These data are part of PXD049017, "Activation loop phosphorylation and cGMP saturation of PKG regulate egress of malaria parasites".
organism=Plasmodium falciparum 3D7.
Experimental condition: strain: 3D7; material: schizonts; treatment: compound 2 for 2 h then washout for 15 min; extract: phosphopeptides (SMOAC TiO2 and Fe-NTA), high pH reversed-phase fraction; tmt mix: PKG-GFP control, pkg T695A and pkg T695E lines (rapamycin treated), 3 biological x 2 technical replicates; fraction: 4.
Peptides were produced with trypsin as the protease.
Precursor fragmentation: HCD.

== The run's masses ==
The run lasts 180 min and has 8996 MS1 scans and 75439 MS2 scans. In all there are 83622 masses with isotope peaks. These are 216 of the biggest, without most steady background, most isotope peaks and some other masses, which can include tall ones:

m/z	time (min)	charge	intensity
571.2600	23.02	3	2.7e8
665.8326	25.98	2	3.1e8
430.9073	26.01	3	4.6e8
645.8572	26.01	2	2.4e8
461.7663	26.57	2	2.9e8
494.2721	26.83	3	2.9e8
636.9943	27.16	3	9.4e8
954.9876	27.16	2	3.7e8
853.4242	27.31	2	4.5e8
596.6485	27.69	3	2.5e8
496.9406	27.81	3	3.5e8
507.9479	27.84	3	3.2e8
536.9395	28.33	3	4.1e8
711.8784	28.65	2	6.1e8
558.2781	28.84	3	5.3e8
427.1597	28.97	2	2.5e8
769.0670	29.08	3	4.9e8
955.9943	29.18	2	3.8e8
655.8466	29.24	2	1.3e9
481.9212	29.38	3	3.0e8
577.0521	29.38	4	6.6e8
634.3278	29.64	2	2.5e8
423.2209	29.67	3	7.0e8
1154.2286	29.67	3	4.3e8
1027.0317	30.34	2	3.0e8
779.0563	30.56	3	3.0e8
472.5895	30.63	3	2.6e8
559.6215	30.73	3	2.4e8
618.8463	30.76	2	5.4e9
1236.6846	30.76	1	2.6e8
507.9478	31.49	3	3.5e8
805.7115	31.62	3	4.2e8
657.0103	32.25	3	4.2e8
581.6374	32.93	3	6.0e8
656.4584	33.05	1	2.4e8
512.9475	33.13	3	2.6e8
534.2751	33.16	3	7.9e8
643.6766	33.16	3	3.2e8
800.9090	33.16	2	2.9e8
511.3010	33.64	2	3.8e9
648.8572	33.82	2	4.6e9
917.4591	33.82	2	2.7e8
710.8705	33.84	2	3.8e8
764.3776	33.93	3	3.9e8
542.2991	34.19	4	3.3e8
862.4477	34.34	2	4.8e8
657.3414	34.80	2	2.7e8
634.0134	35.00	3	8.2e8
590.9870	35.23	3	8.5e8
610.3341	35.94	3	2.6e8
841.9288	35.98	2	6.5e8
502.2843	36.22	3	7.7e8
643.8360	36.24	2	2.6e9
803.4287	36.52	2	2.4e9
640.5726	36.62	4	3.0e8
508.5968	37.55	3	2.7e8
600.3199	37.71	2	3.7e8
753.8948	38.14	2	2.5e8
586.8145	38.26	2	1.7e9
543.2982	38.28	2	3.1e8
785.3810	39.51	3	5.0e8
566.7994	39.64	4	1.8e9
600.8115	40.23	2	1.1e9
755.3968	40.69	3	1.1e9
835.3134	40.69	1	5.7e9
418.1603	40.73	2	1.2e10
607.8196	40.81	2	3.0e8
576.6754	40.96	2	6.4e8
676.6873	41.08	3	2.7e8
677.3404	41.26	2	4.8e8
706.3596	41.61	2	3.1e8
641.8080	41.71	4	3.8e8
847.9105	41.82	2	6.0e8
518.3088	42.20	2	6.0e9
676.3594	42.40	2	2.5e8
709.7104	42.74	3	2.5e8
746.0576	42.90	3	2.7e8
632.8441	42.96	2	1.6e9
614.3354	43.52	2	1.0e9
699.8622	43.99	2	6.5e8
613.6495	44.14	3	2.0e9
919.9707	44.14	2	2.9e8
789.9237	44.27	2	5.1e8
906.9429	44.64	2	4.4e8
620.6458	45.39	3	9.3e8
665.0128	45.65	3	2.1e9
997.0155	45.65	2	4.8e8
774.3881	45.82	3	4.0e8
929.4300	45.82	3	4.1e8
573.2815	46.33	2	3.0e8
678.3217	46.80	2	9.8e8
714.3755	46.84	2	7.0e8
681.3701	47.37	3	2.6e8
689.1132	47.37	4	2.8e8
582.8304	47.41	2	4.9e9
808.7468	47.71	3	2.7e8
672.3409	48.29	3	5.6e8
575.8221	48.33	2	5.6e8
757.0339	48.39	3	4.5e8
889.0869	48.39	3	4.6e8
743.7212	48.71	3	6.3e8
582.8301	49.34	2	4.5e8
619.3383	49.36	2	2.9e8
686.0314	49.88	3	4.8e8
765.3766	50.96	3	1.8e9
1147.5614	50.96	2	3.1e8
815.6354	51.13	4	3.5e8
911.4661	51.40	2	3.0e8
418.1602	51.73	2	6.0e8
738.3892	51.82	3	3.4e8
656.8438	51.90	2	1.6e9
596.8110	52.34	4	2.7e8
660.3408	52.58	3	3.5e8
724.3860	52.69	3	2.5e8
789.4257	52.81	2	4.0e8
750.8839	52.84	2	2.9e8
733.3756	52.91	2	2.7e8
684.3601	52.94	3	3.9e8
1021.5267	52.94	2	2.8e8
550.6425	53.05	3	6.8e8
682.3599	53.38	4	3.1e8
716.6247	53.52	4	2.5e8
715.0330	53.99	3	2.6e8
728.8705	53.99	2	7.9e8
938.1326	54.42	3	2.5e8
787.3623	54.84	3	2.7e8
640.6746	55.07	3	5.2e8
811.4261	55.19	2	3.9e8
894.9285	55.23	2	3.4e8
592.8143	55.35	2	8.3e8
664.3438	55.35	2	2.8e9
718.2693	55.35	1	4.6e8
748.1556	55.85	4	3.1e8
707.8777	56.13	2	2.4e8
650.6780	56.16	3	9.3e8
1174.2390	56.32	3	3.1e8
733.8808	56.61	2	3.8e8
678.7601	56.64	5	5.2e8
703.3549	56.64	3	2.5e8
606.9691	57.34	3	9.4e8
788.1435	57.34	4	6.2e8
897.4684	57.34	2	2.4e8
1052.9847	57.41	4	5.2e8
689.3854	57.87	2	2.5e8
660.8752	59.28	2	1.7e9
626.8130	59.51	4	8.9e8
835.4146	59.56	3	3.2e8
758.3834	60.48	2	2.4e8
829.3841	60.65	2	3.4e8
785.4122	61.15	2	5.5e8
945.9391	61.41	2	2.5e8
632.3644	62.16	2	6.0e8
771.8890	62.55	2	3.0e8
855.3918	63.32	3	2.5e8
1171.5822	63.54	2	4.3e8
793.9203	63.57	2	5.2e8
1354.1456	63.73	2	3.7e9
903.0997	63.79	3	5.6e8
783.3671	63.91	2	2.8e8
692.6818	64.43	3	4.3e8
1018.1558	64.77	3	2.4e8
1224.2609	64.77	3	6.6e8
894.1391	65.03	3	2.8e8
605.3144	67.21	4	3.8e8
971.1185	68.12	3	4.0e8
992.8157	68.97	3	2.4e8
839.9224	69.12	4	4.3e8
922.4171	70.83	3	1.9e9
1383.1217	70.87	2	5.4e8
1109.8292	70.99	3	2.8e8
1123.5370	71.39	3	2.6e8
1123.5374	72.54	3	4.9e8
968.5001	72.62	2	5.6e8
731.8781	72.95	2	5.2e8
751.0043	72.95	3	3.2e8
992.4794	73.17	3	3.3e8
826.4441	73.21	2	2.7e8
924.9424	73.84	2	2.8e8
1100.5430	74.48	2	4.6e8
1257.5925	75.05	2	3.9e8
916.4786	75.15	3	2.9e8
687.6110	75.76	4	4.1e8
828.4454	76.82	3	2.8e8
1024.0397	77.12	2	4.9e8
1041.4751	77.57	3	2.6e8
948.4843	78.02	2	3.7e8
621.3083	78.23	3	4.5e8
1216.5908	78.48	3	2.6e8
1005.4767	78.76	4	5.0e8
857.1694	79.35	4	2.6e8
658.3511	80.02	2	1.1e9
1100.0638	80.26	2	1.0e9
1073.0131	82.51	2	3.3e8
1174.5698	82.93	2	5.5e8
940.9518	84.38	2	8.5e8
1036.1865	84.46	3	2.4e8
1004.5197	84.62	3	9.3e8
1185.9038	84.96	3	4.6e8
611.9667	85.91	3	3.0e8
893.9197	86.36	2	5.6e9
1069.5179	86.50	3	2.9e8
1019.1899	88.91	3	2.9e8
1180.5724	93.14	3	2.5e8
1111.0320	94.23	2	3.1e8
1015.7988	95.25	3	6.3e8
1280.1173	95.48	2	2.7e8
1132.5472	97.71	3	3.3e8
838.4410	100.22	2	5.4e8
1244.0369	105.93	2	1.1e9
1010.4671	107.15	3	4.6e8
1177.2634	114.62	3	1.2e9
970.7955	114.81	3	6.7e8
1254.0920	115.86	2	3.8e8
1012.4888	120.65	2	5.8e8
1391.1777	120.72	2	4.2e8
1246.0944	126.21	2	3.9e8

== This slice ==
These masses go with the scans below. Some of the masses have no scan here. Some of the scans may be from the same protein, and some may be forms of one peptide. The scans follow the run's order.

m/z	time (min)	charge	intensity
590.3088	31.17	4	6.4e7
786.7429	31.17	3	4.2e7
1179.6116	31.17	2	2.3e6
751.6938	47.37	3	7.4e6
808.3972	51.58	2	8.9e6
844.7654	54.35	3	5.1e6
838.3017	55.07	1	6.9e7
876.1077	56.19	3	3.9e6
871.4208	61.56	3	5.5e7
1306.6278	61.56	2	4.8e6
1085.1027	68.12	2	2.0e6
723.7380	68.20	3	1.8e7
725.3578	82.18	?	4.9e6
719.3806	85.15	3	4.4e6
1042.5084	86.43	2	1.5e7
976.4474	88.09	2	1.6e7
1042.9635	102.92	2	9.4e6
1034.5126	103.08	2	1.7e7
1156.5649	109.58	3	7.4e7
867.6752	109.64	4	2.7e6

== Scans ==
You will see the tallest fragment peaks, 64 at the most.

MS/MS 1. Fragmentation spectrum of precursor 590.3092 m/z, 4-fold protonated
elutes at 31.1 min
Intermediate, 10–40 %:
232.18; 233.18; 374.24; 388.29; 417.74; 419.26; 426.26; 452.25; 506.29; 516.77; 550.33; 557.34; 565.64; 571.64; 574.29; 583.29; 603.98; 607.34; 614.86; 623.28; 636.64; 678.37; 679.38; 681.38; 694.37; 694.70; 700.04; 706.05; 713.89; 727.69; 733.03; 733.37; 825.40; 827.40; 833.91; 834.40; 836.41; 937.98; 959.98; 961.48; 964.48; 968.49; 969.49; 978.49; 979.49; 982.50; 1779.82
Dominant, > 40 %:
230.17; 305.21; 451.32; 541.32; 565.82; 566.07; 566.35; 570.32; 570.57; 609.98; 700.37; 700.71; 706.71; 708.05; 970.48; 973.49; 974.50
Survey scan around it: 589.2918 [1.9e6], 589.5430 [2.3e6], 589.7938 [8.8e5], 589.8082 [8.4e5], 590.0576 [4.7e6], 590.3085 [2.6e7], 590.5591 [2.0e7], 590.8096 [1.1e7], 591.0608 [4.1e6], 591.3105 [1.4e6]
Top hit: (tmtpro)-NSTARS(ph)EDK(tmtpro)DDK(tmtpro) (confidence 0.99)
Source protein: Uncharacterized protein (PF3D7_0918700, Q8I2W6)
Ion assignments: {"parent-H3PO4^4": 565.82, "parent-H3PO4^4+i": 566.07, "y11^2": 970.48, "y1": 451.32, "intact tag": 305.21, "y2": 566.35, "b8-H3PO4^2": 574.29, "y4^2": 557.34, "b5^2": 417.74, "b1": 419.26, "y11-H2O^2": 961.48, "b6-H3PO4^2": 452.25, "b8^2": 623.28, "y3": 681.38, "b3": 607.34, "y5^2": 614.86, "b2": 506.29, "b7-H3PO4^2": 516.77, "y6^2": 679.38, "b4": 678.37, "b11^3": 636.64, "y7-H3PO4^2": 713.89}

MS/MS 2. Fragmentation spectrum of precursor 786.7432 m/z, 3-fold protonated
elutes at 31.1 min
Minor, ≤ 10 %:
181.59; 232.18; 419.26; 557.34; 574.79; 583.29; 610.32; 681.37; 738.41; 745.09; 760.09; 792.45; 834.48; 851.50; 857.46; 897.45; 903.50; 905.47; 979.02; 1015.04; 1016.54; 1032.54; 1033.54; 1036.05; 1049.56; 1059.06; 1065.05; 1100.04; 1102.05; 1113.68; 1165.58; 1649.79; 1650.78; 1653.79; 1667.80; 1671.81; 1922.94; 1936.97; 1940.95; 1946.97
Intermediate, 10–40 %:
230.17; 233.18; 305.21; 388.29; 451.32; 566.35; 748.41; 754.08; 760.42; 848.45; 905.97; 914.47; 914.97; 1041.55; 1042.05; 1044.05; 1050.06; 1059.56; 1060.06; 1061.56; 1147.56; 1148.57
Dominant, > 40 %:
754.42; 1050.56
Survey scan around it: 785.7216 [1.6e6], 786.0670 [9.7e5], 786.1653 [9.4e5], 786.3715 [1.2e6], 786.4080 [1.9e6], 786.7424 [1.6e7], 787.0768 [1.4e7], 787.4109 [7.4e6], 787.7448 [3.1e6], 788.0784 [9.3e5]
The same neutral mass as scan 1, in a different charge state and at about the same time. Recurring here: scan 1's b1, y1, y2, y3 and y4^2.
Top hit: (tmtpro)-NSTARS(ph)EDK(tmtpro)DDK(tmtpro) (confidence 0.80); else (tmtpro)-NS(ph)TARSEDK(tmtpro)DDK(tmtpro) (confidence 0.10); else (tmtpro)-NST(ph)ARSEDK(tmtpro)DDK(tmtpro) (confidence 0.05)
Same sequence; the site is what is uncertain.
Source protein: Uncharacterized protein (PF3D7_0918700, Q8I2W6)
Ion assignments (best match): {"y1": 451.32, "intact tag": 305.21, "y2": 566.35, "parent-H3PO4^3": 754.08, "b8-H3PO4+i": 1148.57, "b8-H3PO4": 1147.56, "b1": 419.26, "b11-H3PO4^2": 905.47, "b7-H3PO4+i": 1033.54, "b5": 834.48, "y4": 1113.68, "b7-H3PO4": 1032.54, "y4^2": 557.34, "y3": 681.37, "y11-NH3": 1922.94, "b6-H3PO4": 903.50}

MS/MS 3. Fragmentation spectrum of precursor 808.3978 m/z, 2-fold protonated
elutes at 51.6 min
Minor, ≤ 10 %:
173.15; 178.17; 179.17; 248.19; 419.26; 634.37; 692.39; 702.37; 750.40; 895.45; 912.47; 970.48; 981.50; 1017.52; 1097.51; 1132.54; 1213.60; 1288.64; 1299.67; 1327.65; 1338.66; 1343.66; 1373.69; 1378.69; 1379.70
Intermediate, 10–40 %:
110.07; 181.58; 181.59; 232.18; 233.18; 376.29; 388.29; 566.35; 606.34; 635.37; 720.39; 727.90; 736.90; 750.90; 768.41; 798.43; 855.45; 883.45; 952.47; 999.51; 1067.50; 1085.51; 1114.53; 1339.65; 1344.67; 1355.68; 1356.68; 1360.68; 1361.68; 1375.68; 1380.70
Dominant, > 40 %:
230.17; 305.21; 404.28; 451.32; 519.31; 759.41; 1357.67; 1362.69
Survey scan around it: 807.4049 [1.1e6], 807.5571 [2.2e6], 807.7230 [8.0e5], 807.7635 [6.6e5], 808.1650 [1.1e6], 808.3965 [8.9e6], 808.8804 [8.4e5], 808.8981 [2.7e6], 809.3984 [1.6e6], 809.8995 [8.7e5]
Top hit: (tmtpro)-VDSNYS(ph)DK(tmtpro) (confidence 0.99)
Source protein: Uncharacterized protein (PF3D7_0918700, Q8I2W6)
Ion assignments: {"parent-H3PO4^2": 759.41, "y1": 451.32, "intact tag": 305.21, "b2": 519.31, "b1": 404.28, "y6-H3PO4": 999.51, "b7-H3PO4": 1067.50, "b4": 720.39, "a1": 376.29, "y4-H3PO4": 798.43, "y3-H3PO4": 635.37, "y7-H3PO4": 1114.53, "y2": 566.35, "b5": 883.45, "b6-H3PO4": 952.47, "b3": 606.34, "a5": 855.45, "y5-H3PO4": 912.47, "a4": 692.39, "b4-H2O": 702.37}

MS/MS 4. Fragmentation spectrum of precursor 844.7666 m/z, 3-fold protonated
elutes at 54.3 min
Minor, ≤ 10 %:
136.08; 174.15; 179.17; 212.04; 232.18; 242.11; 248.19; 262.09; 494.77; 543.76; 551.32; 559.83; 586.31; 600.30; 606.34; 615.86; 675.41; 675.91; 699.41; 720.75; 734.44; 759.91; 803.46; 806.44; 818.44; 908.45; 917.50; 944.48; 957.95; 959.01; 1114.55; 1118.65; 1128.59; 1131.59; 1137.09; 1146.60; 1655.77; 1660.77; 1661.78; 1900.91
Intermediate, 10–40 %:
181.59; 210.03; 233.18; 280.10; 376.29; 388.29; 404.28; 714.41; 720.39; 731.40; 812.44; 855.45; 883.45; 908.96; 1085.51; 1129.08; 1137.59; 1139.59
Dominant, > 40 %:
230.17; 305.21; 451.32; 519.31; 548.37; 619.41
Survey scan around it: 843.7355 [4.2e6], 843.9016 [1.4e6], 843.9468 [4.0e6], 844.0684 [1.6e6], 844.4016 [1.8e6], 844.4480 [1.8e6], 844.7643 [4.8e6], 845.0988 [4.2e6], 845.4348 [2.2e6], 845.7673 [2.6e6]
Relative to scan 3, this peptide measures about 916.50 Da heavier. Shared peaks include that scan's b1, b2, b3, b4, b5 and y1.
Top hit: (tmtpro)-VDSNYSDK(tmtpro)NS(ph)DAPK(tmtpro) (confidence 0.99)
Source protein: Uncharacterized protein (PF3D7_0918700, Q8I2W6)
Ion assignments: {"y2": 548.37, "y3": 619.41, "intact tag": 305.21, "y1": 451.32, "b2": 519.31, "b1": 404.28, "b7": 1085.51, "b5": 883.45, "a1": 376.29, "b4": 720.39, "a5": 855.45, "b3": 606.34, "b11-H3PO4^2": 908.45, "y4": 734.44, "y5-H3PO4": 803.46, "y6-H3PO4": 917.50, "y7-H3PO4^2+i": 675.91, "y7-H3PO4^2": 675.41, "imm Y": 136.08}

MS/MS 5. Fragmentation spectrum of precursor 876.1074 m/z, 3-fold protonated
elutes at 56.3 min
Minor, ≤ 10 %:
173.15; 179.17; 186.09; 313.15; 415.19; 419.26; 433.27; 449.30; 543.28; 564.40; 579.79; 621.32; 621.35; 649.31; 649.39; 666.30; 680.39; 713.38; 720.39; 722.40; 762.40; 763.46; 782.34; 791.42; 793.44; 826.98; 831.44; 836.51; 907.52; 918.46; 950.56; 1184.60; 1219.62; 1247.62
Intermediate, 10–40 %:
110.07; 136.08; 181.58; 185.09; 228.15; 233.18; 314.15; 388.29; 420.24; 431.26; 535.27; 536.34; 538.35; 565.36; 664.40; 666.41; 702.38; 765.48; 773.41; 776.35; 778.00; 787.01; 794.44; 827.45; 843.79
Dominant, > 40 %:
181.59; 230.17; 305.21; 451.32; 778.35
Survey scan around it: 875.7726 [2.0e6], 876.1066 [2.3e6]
Top hit: (tmtpro)-DDNIK(tmtpro)DDNT(ph)INDNK(tmtpro) (confidence 0.99)
Source protein: Uncharacterized protein (PF3D7_0918700, Q8I2W6)
Ion assignments: {"y1": 451.32, "intact tag": 305.21, "y2": 565.36, "b1": 420.24, "y4": 794.44, "b2": 535.27, "b3": 649.31, "y5": 907.52, "y3": 680.39, "y8-H3PO4": 1219.62, "a3": 621.32, "b4": 762.40}

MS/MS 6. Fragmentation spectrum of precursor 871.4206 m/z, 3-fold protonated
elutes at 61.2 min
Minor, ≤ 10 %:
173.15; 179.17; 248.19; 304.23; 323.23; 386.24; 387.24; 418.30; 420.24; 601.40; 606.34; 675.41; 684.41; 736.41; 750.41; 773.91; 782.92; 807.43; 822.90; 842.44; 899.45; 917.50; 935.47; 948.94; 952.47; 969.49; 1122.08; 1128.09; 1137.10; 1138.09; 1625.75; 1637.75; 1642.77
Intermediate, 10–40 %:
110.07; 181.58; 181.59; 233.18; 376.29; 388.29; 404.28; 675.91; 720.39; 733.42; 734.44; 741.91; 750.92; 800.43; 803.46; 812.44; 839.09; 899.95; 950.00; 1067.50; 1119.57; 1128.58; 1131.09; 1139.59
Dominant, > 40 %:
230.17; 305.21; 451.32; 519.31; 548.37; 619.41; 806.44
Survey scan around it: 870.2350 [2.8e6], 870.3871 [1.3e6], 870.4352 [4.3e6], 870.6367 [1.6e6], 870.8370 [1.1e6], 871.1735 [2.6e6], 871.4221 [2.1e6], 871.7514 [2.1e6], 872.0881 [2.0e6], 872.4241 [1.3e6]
Against scan 4, the neutral mass is about 79.96 Da heavier. Recurring here: scan 4's b1, b2, b3, b4, y1, y2, y3 and y4.
Top hit: (tmtpro)-VDSNYS(ph)DK(tmtpro)NS(ph)DAPK(tmtpro) (confidence 0.99)
Source protein: Uncharacterized protein (PF3D7_0918700, Q8I2W6)
Ion assignments: {"y2": 548.37, "intact tag": 305.21, "y1": 451.32, "y3": 619.41, "b2": 519.31, "b1": 404.28, "b7-H3PO4": 1067.50, "a1": 376.29, "b4": 720.39, "y4": 734.44, "y5-H3PO4": 803.46, "y6-H3PO4": 917.50, "y7-H3PO4^2": 675.41, "b6-H3PO4": 952.47, "b3": 606.34, "b9-H3PO4^2": 807.43, "b8-H3PO4^2": 750.41, "y3-H2O": 601.40}

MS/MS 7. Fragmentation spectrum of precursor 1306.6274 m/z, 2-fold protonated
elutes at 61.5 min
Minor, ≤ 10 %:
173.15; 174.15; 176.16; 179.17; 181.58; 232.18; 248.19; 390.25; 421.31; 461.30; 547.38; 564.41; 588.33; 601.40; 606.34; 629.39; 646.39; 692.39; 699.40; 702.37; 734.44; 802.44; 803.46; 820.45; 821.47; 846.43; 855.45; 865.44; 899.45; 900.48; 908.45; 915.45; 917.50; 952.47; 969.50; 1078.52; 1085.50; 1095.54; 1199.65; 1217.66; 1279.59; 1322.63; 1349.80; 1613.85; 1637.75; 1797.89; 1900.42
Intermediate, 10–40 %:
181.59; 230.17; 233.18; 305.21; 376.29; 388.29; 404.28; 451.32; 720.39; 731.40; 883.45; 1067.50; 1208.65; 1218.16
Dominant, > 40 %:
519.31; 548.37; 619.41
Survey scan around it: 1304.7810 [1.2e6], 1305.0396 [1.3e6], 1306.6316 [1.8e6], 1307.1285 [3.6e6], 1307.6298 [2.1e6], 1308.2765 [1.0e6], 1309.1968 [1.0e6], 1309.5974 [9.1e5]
The same neutral mass as scan 6, in a different charge state and at about the same time. Shared peaks include scan 6's b1, b2, b3, b4, y1, y2, y3 and y4.
Top hit: (tmtpro)-VDSNYS(ph)DK(tmtpro)NS(ph)DAPK(tmtpro) (confidence 0.99)
Source protein: Uncharacterized protein (PF3D7_0918700, Q8I2W6)
Ion assignments: {"y2": 548.37, "y3": 619.41, "b2": 519.31, "intact tag": 305.21, "y1": 451.32, "b1": 404.28, "b4": 720.39, "b7-H3PO4": 1067.50, "a1": 376.29, "b5": 883.45, "y6-H3PO4": 917.50, "y4": 734.44, "y5-H3PO4": 803.46, "b6-H3PO4": 952.47, "b3": 606.34, "a5": 855.45, "a4": 692.39, "y7-H3PO4": 1349.80, "y3-H2O": 601.40, "b5-H2O": 865.44, "b9-H3PO4": 1613.85, "b3-H2O": 588.33, "b4-H2O": 702.37}

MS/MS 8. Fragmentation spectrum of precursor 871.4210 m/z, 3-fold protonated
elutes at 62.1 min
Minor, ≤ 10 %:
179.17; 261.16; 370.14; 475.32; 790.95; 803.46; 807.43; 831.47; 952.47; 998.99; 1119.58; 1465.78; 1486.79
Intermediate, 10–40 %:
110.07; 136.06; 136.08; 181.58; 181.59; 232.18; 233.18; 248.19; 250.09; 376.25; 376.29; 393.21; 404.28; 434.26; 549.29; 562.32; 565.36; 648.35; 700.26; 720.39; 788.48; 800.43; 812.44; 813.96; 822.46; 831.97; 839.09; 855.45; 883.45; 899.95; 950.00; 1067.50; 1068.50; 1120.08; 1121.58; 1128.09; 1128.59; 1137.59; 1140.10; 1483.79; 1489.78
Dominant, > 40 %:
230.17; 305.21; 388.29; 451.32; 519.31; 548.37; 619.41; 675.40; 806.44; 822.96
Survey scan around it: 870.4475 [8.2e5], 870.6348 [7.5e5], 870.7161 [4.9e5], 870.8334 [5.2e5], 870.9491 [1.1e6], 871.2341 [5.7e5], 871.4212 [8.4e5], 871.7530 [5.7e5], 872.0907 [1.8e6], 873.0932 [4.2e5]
The same neutral mass as scan 7, in a different charge state. The peaks in common include scan 7's b1, b2, b4, b5, y1, y2 and y3.
Top hit: (tmtpro)-VDSNYS(ph)DK(tmtpro)NS(ph)DAPK(tmtpro) (confidence 0.99)
Source protein: Uncharacterized protein (PF3D7_0918700, Q8I2W6)
Ion assignments: {"y2": 548.37, "y1": 451.32, "intact tag": 305.21, "y3": 619.41, "b2": 519.31, "y7-H3PO4^2": 675.40, "b1": 404.28, "b7-H3PO4+i": 1068.50, "b7-H3PO4": 1067.50, "b4": 720.39, "a1": 376.29, "b5": 883.45, "a5": 855.45, "imm Y": 136.08, "y5-H3PO4": 803.46, "b6-H3PO4": 952.47, "b9-H3PO4^2": 807.43}

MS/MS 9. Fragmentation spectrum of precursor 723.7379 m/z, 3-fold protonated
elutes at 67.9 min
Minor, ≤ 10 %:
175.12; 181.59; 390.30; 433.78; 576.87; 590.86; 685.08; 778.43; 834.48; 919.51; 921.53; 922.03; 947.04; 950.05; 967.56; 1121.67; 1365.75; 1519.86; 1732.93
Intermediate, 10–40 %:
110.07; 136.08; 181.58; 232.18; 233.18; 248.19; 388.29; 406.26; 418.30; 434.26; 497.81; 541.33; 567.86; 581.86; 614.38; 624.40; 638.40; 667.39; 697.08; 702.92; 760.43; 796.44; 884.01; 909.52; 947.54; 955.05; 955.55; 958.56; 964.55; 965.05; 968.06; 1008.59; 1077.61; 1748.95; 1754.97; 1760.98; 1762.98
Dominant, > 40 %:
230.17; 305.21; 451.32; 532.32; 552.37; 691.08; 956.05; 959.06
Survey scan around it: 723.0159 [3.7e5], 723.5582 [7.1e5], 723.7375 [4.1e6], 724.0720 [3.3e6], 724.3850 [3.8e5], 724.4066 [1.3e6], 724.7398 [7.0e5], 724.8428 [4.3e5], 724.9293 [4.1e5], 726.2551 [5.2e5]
Top hit: (tmtpro)-EK(tmtpro)QS(ph)VIEDTK(tmtpro) (confidence 0.99)
Source protein: Zinc finger protein, putative (PF3D7_1440400, Q8IL66)
Ion assignments: {"parent-H3PO4^3": 691.08, "y2": 552.37, "b4-H3PO4^2": 532.32, "y1": 451.32, "intact tag": 305.21, "y4": 796.44, "b5-H3PO4^2": 581.86, "y5": 909.52, "b1": 434.26, "y3": 667.39, "b8-H3PO4^2": 760.43, "y6": 1008.59, "b6-H3PO4^2": 638.40, "b3^2": 497.81, "b7-H3PO4^2": 702.92, "y7-H3PO4": 1077.61, "a1": 406.26, "y4-H2O": 778.43, "b2^2": 433.78, "b8-H3PO4": 1519.86}

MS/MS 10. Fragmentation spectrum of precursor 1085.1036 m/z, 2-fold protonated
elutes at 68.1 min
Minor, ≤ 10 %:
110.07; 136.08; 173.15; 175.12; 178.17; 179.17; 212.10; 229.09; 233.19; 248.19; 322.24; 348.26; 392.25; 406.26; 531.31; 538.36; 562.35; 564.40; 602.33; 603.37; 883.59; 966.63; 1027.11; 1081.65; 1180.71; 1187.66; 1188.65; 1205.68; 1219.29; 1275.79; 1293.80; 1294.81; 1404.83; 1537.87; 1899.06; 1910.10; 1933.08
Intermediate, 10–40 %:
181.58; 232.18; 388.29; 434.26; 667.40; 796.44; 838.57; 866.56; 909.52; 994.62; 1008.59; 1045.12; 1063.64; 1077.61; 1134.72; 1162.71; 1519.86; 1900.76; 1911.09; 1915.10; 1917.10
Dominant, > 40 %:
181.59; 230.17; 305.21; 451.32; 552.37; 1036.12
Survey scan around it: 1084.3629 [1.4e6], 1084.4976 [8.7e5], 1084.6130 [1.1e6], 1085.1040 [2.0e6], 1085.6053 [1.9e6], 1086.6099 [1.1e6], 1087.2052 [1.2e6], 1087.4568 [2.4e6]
Same neutral mass as scan 9, in a different charge state and at about the same time. Shared peaks include that scan's b1, y1, y2, y3, y4, y5 and y6.
Top hit: (tmtpro)-EK(tmtpro)QS(ph)VIEDTK(tmtpro) (confidence 0.99)
Source protein: Zinc finger protein, putative (PF3D7_1440400, Q8IL66)
Ion assignments: {"parent-H3PO4^2": 1036.12, "y2": 552.37, "intact tag": 305.21, "y1": 451.32, "b2": 866.56, "b8-H3PO4": 1519.86, "b3": 994.62, "b1": 434.26, "y4": 796.44, "b5-H3PO4": 1162.71, "b4-H3PO4": 1063.64, "y3": 667.40, "y7-H3PO4": 1077.61, "a2": 838.57, "y5": 909.52, "y6": 1008.59, "a1": 406.26, "y8-H3PO4": 1205.68, "b6-H3PO4": 1275.79, "a3": 966.63, "b7-H3PO4": 1404.83}

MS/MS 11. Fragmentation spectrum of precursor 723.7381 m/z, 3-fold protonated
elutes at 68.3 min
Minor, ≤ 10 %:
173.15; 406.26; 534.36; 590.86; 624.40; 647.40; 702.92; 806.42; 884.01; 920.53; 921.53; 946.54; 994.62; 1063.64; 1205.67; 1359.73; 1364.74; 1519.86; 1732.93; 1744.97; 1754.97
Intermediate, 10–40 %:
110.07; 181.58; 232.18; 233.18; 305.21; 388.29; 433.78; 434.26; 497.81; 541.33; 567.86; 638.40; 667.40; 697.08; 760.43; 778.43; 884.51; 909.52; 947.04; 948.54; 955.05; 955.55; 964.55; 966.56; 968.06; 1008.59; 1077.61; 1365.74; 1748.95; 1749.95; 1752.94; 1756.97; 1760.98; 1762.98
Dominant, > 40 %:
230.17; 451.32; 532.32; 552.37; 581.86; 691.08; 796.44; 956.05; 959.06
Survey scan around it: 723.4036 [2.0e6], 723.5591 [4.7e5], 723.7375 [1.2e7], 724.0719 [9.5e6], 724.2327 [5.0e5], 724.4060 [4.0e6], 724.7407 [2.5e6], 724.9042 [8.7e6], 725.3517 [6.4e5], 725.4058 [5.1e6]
The same neutral mass as scan 10, at another charge and at about the same time. The peaks in common include scan 10's b1, b3, y1, y2, y3, y4, y5 and y6.
Top hit: (tmtpro)-EK(tmtpro)QS(ph)VIEDTK(tmtpro) (confidence 0.99)
Source protein: Zinc finger protein, putative (PF3D7_1440400, Q8IL66)
Ion assignments: {"parent-H3PO4^3": 691.08, "y2": 552.37, "b4-H3PO4^2": 532.32, "y1": 451.32, "y4": 796.44, "b5-H3PO4^2": 581.86, "intact tag": 305.21, "y5": 909.52, "y3": 667.40, "b1": 434.26, "b8-H3PO4^2": 760.43, "b3^2": 497.81, "y6": 1008.59, "y7-H3PO4": 1077.61, "b6-H3PO4^2": 638.40, "b2^2": 433.78, "y4-H2O": 778.43, "b7-H3PO4^2": 702.92, "a1": 406.26, "b4-H3PO4": 1063.64, "b8-H3PO4": 1519.86, "y8-H3PO4": 1205.67, "b3": 994.62, "y2-H2O": 534.36}

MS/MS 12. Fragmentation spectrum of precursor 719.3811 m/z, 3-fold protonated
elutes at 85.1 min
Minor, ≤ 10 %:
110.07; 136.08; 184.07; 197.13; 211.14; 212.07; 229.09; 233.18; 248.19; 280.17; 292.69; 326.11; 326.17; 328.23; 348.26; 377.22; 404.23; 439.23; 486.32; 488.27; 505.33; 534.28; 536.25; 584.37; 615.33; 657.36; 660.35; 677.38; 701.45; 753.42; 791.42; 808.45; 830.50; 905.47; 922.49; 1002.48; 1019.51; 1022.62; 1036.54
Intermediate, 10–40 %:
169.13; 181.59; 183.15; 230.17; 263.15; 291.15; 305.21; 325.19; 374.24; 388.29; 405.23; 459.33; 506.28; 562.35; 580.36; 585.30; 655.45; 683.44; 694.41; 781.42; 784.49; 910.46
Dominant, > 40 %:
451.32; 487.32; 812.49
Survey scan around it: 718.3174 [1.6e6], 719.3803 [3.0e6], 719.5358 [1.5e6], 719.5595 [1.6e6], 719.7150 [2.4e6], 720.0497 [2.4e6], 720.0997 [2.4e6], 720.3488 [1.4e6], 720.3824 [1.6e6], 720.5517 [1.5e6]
Top hit: (tmtpro)-S(ph)LPVEPLNNNNEK(tmtpro) (confidence 0.99)
Source protein: Uncharacterized protein (PF3D7_0918700, Q8I2W6)
Ion assignments: {"b2-H3PO4": 487.32, "b5-H3PO4": 812.49, "y1": 451.32, "b5": 910.46, "b4-H3PO4": 683.44, "y2": 580.36, "intact tag": 305.21, "int LP-CO": 183.15, "y3": 694.41, "b4": 781.42, "int PLN": 325.19, "int PV-CO": 169.13, "b2": 585.30, "y2-H2O": 562.35, "int LP": 211.14, "y4": 808.45, "int NN": 229.09, "y6-NH3": 1019.51, "int PVE": 326.17, "y5": 922.49, "y3-NH3": 677.38, "int PLNN": 439.23, "y4-NH3": 791.42, "y8-NH3^2": 615.33, "y5-NH3": 905.47, "y6": 1036.54, "int PV": 197.13, "b7-H3PO4": 1022.62, "a4": 753.42, "b3-H3PO4": 584.37}

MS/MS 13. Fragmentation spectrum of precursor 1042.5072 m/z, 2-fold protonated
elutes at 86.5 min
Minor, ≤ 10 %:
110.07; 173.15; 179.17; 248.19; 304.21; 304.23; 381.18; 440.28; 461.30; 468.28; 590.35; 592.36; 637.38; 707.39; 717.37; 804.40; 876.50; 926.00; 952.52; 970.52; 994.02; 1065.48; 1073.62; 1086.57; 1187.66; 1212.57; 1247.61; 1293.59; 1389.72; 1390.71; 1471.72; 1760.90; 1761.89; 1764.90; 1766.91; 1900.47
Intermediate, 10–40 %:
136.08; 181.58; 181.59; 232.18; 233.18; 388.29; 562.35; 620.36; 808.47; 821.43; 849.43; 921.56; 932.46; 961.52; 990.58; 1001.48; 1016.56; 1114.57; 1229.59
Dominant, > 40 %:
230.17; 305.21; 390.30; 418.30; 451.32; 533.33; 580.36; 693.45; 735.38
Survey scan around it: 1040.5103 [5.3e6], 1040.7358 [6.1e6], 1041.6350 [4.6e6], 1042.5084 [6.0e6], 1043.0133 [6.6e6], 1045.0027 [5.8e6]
Top hit: (tmtpro)-IDSDNM(ox)S(ph)IDIEK(tmtpro) (confidence 0.99)
Source protein: Uncharacterized protein (PF3D7_0918700, Q8I2W6)
Ion assignments: {"y1": 451.32, "intact tag": 305.21, "b2": 533.33, "b4": 735.38, "b1": 418.30, "y3": 693.45, "a1": 390.30, "y2": 580.36, "b5": 849.43, "y4": 808.47, "a5": 821.43, "y6-H3PO4": 990.58, "b3": 620.36, "y2-H2O": 562.35, "b6-CH4SO": 932.46, "y5": 921.56, "b9-H3PO4": 1293.59, "b7-H3PO4": 1065.48, "b4-H2O": 717.37, "a3": 592.36, "a4": 707.39}

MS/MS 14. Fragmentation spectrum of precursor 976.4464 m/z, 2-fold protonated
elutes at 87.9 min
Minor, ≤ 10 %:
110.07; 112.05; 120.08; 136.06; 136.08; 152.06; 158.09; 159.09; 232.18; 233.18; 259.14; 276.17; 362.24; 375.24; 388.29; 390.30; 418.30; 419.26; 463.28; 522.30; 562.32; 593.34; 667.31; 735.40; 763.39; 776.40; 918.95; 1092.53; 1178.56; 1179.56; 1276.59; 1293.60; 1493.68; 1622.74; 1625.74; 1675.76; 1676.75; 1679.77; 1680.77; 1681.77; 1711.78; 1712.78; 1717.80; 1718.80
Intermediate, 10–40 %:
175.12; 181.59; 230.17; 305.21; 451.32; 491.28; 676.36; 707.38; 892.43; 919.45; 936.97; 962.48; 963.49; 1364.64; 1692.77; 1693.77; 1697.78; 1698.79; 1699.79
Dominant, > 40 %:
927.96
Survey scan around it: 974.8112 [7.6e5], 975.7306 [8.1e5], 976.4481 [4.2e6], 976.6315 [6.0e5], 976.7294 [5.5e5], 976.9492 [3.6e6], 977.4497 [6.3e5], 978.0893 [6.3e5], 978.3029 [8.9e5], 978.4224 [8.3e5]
Top hit: (tmtpro)-GEANSEWS(ph)NAFVTR (confidence 0.99)
Source protein: Photosensitized INA-labeled protein PHIL1 (PF3D7_0109000, Q8I253)
Ion assignments: {"y1": 175.12, "intact tag": 305.21, "y8-H3PO4+i": 963.49, "b2": 491.28, "b6": 892.43, "y8-H3PO4": 962.48, "y6": 707.38, "b4": 676.36, "b1": 362.24, "y5": 593.34, "y2-NH3": 259.14, "y3": 375.24, "y2": 276.17, "y4": 522.30, "b3": 562.32, "b5": 763.39, "y7-H3PO4": 776.40, "y1-NH3": 158.09, "imm F": 120.08, "a2": 463.28, "y10-H3PO4": 1178.56, "imm W": 159.09, "a5": 735.40}

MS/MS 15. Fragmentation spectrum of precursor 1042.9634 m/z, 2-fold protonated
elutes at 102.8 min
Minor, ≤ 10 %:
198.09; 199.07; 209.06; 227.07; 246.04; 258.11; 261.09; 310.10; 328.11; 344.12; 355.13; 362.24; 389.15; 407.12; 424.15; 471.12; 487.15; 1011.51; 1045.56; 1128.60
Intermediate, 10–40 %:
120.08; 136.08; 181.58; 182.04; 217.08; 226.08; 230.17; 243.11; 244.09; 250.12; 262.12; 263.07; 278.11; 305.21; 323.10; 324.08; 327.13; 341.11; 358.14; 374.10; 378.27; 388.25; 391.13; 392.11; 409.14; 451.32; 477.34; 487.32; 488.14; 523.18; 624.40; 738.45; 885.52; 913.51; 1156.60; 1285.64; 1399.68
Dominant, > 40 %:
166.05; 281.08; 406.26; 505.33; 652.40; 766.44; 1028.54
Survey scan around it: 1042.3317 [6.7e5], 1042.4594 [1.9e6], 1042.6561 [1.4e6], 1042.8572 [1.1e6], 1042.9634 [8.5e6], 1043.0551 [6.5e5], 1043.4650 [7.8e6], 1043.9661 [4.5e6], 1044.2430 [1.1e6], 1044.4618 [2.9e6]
Top hit: (tmtpro)-TVFNFDQENYNQDM(ox) (confidence 0.99)
Source protein: Photosensitized INA-labeled protein PHIL1 (PF3D7_0109000, Q8I253)
Ion assignments: {"b4": 766.44, "b2": 505.33, "b1": 406.26, "b6": 1028.54, "b3": 652.40, "y2": 281.08, "y1": 166.05, "imm Y": 136.08, "y3-H2O": 391.13, "imm F": 120.08, "b5": 913.51, "int DQ": 244.09, "int NQ": 243.11, "int NY": 278.11, "a2": 477.34, "y3-NH3": 392.11, "b2-H2O": 487.32, "b7": 1156.60, "a3": 624.40, "intact tag": 305.21, "y2-CH4SO": 217.08, "a5": 885.52, "b8": 1285.64, "y2-H2O": 263.07, "int FN": 262.12, "a4": 738.45, "int NY-CO": 250.12, "int NQD": 358.14, "b9": 1399.68, "a1": 378.27, "y3": 409.14, "y4": 523.18, "b6-NH3": 1011.51, "a7": 1128.60, "int QE": 258.11}

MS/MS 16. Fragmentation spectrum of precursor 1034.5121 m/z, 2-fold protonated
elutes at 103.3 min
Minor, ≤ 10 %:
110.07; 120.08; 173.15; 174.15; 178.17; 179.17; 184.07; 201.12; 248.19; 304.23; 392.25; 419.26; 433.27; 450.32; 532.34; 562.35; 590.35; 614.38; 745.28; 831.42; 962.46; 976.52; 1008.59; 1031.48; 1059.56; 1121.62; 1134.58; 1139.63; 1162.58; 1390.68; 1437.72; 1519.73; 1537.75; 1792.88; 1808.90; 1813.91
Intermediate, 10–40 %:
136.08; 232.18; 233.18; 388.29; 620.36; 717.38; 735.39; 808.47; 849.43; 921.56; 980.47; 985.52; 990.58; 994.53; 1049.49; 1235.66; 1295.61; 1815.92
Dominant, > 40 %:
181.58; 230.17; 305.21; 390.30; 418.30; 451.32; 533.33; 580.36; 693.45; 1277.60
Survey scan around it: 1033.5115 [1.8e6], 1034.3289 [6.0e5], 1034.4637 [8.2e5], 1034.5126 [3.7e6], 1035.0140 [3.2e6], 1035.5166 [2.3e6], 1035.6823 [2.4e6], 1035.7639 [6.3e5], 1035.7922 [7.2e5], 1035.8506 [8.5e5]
Against scan 13, this peptide measures about 15.99 Da lighter. The peaks in common include scan 13's b3, b4, b5, y1, y2, y3, y4 and y5.
Top hit: (tmtpro)-IDSDNMS(ph)IDIEK(tmtpro) (confidence 0.99)
Source protein: Uncharacterized protein (PF3D7_0918700, Q8I2W6)
Ion assignments: {"y1": 451.32, "b1": 418.30, "intact tag": 305.21, "b2": 533.33, "a1": 390.30, "y3": 693.45, "y2": 580.36, "b9-H3PO4": 1277.60, "parent-H3PO4^2": 985.52, "b4": 735.39, "b5": 849.43, "y4": 808.47, "b7-H3PO4": 1049.49, "b6": 980.47, "b4-H2O": 717.38, "b3": 620.36, "y6-H3PO4": 990.58, "y5": 921.56, "y8-H3PO4": 1235.66, "b8-H3PO4": 1162.58, "b11-H3PO4": 1519.73, "y10-H3PO4": 1437.72, "y2-H2O": 562.35, "b10-H3PO4": 1390.68, "b6-H2O": 962.46, "y7-H3PO4": 1121.62, "b5-H2O": 831.42}

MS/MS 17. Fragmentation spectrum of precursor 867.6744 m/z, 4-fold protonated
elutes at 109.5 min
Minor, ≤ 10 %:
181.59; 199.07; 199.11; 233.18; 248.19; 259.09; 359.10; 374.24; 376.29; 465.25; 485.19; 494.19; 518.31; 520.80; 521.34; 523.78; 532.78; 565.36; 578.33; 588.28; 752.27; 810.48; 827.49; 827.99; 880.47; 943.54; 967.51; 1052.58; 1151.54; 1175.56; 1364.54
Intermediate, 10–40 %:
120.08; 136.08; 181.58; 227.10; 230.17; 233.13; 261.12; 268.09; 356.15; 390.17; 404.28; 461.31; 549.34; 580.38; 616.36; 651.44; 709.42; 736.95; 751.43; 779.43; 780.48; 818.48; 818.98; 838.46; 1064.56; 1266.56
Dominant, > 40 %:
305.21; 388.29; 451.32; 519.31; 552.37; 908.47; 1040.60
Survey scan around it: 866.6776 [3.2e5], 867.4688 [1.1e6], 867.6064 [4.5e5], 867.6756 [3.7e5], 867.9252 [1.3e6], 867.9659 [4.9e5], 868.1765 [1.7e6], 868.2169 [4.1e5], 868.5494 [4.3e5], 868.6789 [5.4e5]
Top hit: (tmtpro)-VDPYEC(cam)T(ph)DPEEEFK(tmtpro)PYEVTK(tmtpro) (confidence 0.99)
Source protein: Photosensitized INA-labeled protein PHIL1 (PF3D7_0109000, Q8I253)
Ion assignments: {"b2": 519.31, "y6": 1040.60, "y2": 552.37, "intact tag": 305.21, "y1": 451.32, "b5": 908.47, "b4": 779.43, "imm Y": 136.08, "b3": 616.36, "b1": 404.28, "int PYE": 390.17, "int PE": 227.10, "int PY-CO": 233.13, "y3": 651.44, "int PEE": 356.15, "int PY": 261.12, "y4": 780.48, "int PEEEFK(tmtpro)": 1064.56, "int EFK(tmtpro)": 709.42, "b8-H3PO4": 1266.56, "a4": 751.43, "int FK(tmtpro)": 580.38, "y7^2": 736.95, "int EEFK(tmtpro)": 838.46, "imm F": 120.08, "int PEEE": 485.19, "int PE-CO": 199.11, "y8^2": 810.48, "a1": 376.29, "b8": 1364.54, "a5": 880.47, "y12^2": 1052.58, "y5": 943.54, "y6^2": 520.80, "b7-H3PO4": 1151.54, "int EE": 259.09}

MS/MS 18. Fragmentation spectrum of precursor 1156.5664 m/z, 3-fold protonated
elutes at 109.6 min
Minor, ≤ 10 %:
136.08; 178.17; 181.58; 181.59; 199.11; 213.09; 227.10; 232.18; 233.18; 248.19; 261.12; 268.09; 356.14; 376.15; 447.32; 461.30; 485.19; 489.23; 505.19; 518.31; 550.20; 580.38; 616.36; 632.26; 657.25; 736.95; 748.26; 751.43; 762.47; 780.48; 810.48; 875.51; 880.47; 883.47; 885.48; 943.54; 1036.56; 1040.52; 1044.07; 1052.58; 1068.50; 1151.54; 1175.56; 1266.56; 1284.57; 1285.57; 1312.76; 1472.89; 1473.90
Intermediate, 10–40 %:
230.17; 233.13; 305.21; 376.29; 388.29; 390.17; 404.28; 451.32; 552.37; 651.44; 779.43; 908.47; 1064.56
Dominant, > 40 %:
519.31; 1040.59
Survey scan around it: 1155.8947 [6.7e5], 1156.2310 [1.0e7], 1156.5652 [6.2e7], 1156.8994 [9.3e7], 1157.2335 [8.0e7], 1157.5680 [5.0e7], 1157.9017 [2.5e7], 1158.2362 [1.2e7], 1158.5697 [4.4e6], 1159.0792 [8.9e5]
Same neutral mass as scan 17, in a different charge state and at about the same time. Recurring here: scan 17's y2, y3, y4, y5, y6, y7^2, y8^2 and y12^2.
Top hit: (tmtpro)-VDPYEC(cam)T(ph)DPEEEFK(tmtpro)PYEVTK(tmtpro) (confidence 0.99)
Source protein: Photosensitized INA-labeled protein PHIL1 (PF3D7_0109000, Q8I253)
Ion assignments: {"b2": 519.31, "y6": 1040.59, "b1": 404.28, "intact tag": 305.21, "y2": 552.37, "y1": 451.32, "a1": 376.29, "int PYE": 390.17, "y3": 651.44, "int PEEEFK(tmtpro)": 1064.56, "b5": 908.47, "b4": 779.43, "int PY-CO": 233.13, "b8-H3PO4": 1266.56, "y12^2": 1052.58, "int PEE": 356.14, "int PY": 261.12, "y4": 780.48, "imm Y": 136.08, "int DPYE": 505.19, "a4": 751.43, "int PE": 227.10, "y5": 943.54, "int DPY": 376.15, "a5": 880.47, "int FK(tmtpro)": 580.38, "b3": 616.36, "b7-H3PO4": 1151.54, "int PEEE": 485.19, "y4-H2O": 762.47, "y8^2": 810.48, "y12-NH3^2": 1044.07, "y7^2": 736.95, "y7+i": 1473.90, "int PYEC(cam)": 550.20, "y7": 1472.89, "b6": 1068.50, "int PEEEF": 632.26, "int DP": 213.09, "int PE-CO": 199.11, "int PYEV": 489.23}

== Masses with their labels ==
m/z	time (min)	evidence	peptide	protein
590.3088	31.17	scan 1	(tmtpro)-NSTARS(ph)EDK(tmtpro)DDK(tmtpro)	Uncharacterized protein (Q8I2W6)
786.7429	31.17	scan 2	(tmtpro)-NSTARS(ph)EDK(tmtpro)DDK(tmtpro) (site uncertain)	Uncharacterized protein (Q8I2W6)
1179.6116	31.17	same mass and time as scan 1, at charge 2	(tmtpro)-NSTARS(ph)EDK(tmtpro)DDK(tmtpro)	Uncharacterized protein (Q8I2W6)
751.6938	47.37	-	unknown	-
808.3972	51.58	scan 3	(tmtpro)-VDSNYS(ph)DK(tmtpro)	Uncharacterized protein (Q8I2W6)
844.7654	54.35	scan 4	(tmtpro)-VDSNYSDK(tmtpro)NS(ph)DAPK(tmtpro)	Uncharacterized protein (Q8I2W6)
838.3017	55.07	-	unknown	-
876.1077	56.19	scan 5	(tmtpro)-DDNIK(tmtpro)DDNT(ph)INDNK(tmtpro)	Uncharacterized protein (Q8I2W6)
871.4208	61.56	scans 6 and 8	(tmtpro)-VDSNYS(ph)DK(tmtpro)NS(ph)DAPK(tmtpro)	Uncharacterized protein (Q8I2W6)
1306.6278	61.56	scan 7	(tmtpro)-VDSNYS(ph)DK(tmtpro)NS(ph)DAPK(tmtpro)	Uncharacterized protein (Q8I2W6)
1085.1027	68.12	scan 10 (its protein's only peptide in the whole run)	(tmtpro)-EK(tmtpro)QS(ph)VIEDTK(tmtpro)	Zinc finger protein, putative (Q8IL66) (rests on one peptide)
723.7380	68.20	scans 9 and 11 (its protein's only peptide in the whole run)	(tmtpro)-EK(tmtpro)QS(ph)VIEDTK(tmtpro)	Zinc finger protein, putative (Q8IL66) (rests on one peptide)
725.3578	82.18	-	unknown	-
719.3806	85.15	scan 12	(tmtpro)-S(ph)LPVEPLNNNNEK(tmtpro)	Uncharacterized protein (Q8I2W6)
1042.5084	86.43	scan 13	(tmtpro)-IDSDNM(ox)S(ph)IDIEK(tmtpro)	Uncharacterized protein (Q8I2W6)
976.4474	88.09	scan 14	(tmtpro)-GEANSEWS(ph)NAFVTR	Photosensitized INA-labeled protein PHIL1 (Q8I253)
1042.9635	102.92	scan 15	(tmtpro)-TVFNFDQENYNQDM(ox)	Photosensitized INA-labeled protein PHIL1 (Q8I253)
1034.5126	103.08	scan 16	(tmtpro)-IDSDNMS(ph)IDIEK(tmtpro)	Uncharacterized protein (Q8I2W6)
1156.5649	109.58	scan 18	(tmtpro)-VDPYEC(cam)T(ph)DPEEEFK(tmtpro)PYEVTK(tmtpro)	Photosensitized INA-labeled protein PHIL1 (Q8I253)
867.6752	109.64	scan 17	(tmtpro)-VDPYEC(cam)T(ph)DPEEEFK(tmtpro)PYEVTK(tmtpro)	Photosensitized INA-labeled protein PHIL1 (Q8I253)

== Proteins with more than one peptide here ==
- Scans 1, 2, 3, 4, 5, 6, 7, 8, 12, 13 and 16: 6 peptides of Uncharacterized protein (PF3D7_0918700, Q8I2W6). These scans cover residues 276-287, 321-332, 404-417, 457-469 and 520-533 of its 737 residues.
- Scans 14, 15, 17 and 18: 3 peptides of Photosensitized INA-labeled protein PHIL1 (PF3D7_0109000, Q8I253). These scans cover residues 169-202 and 211-224 of its 224 residues.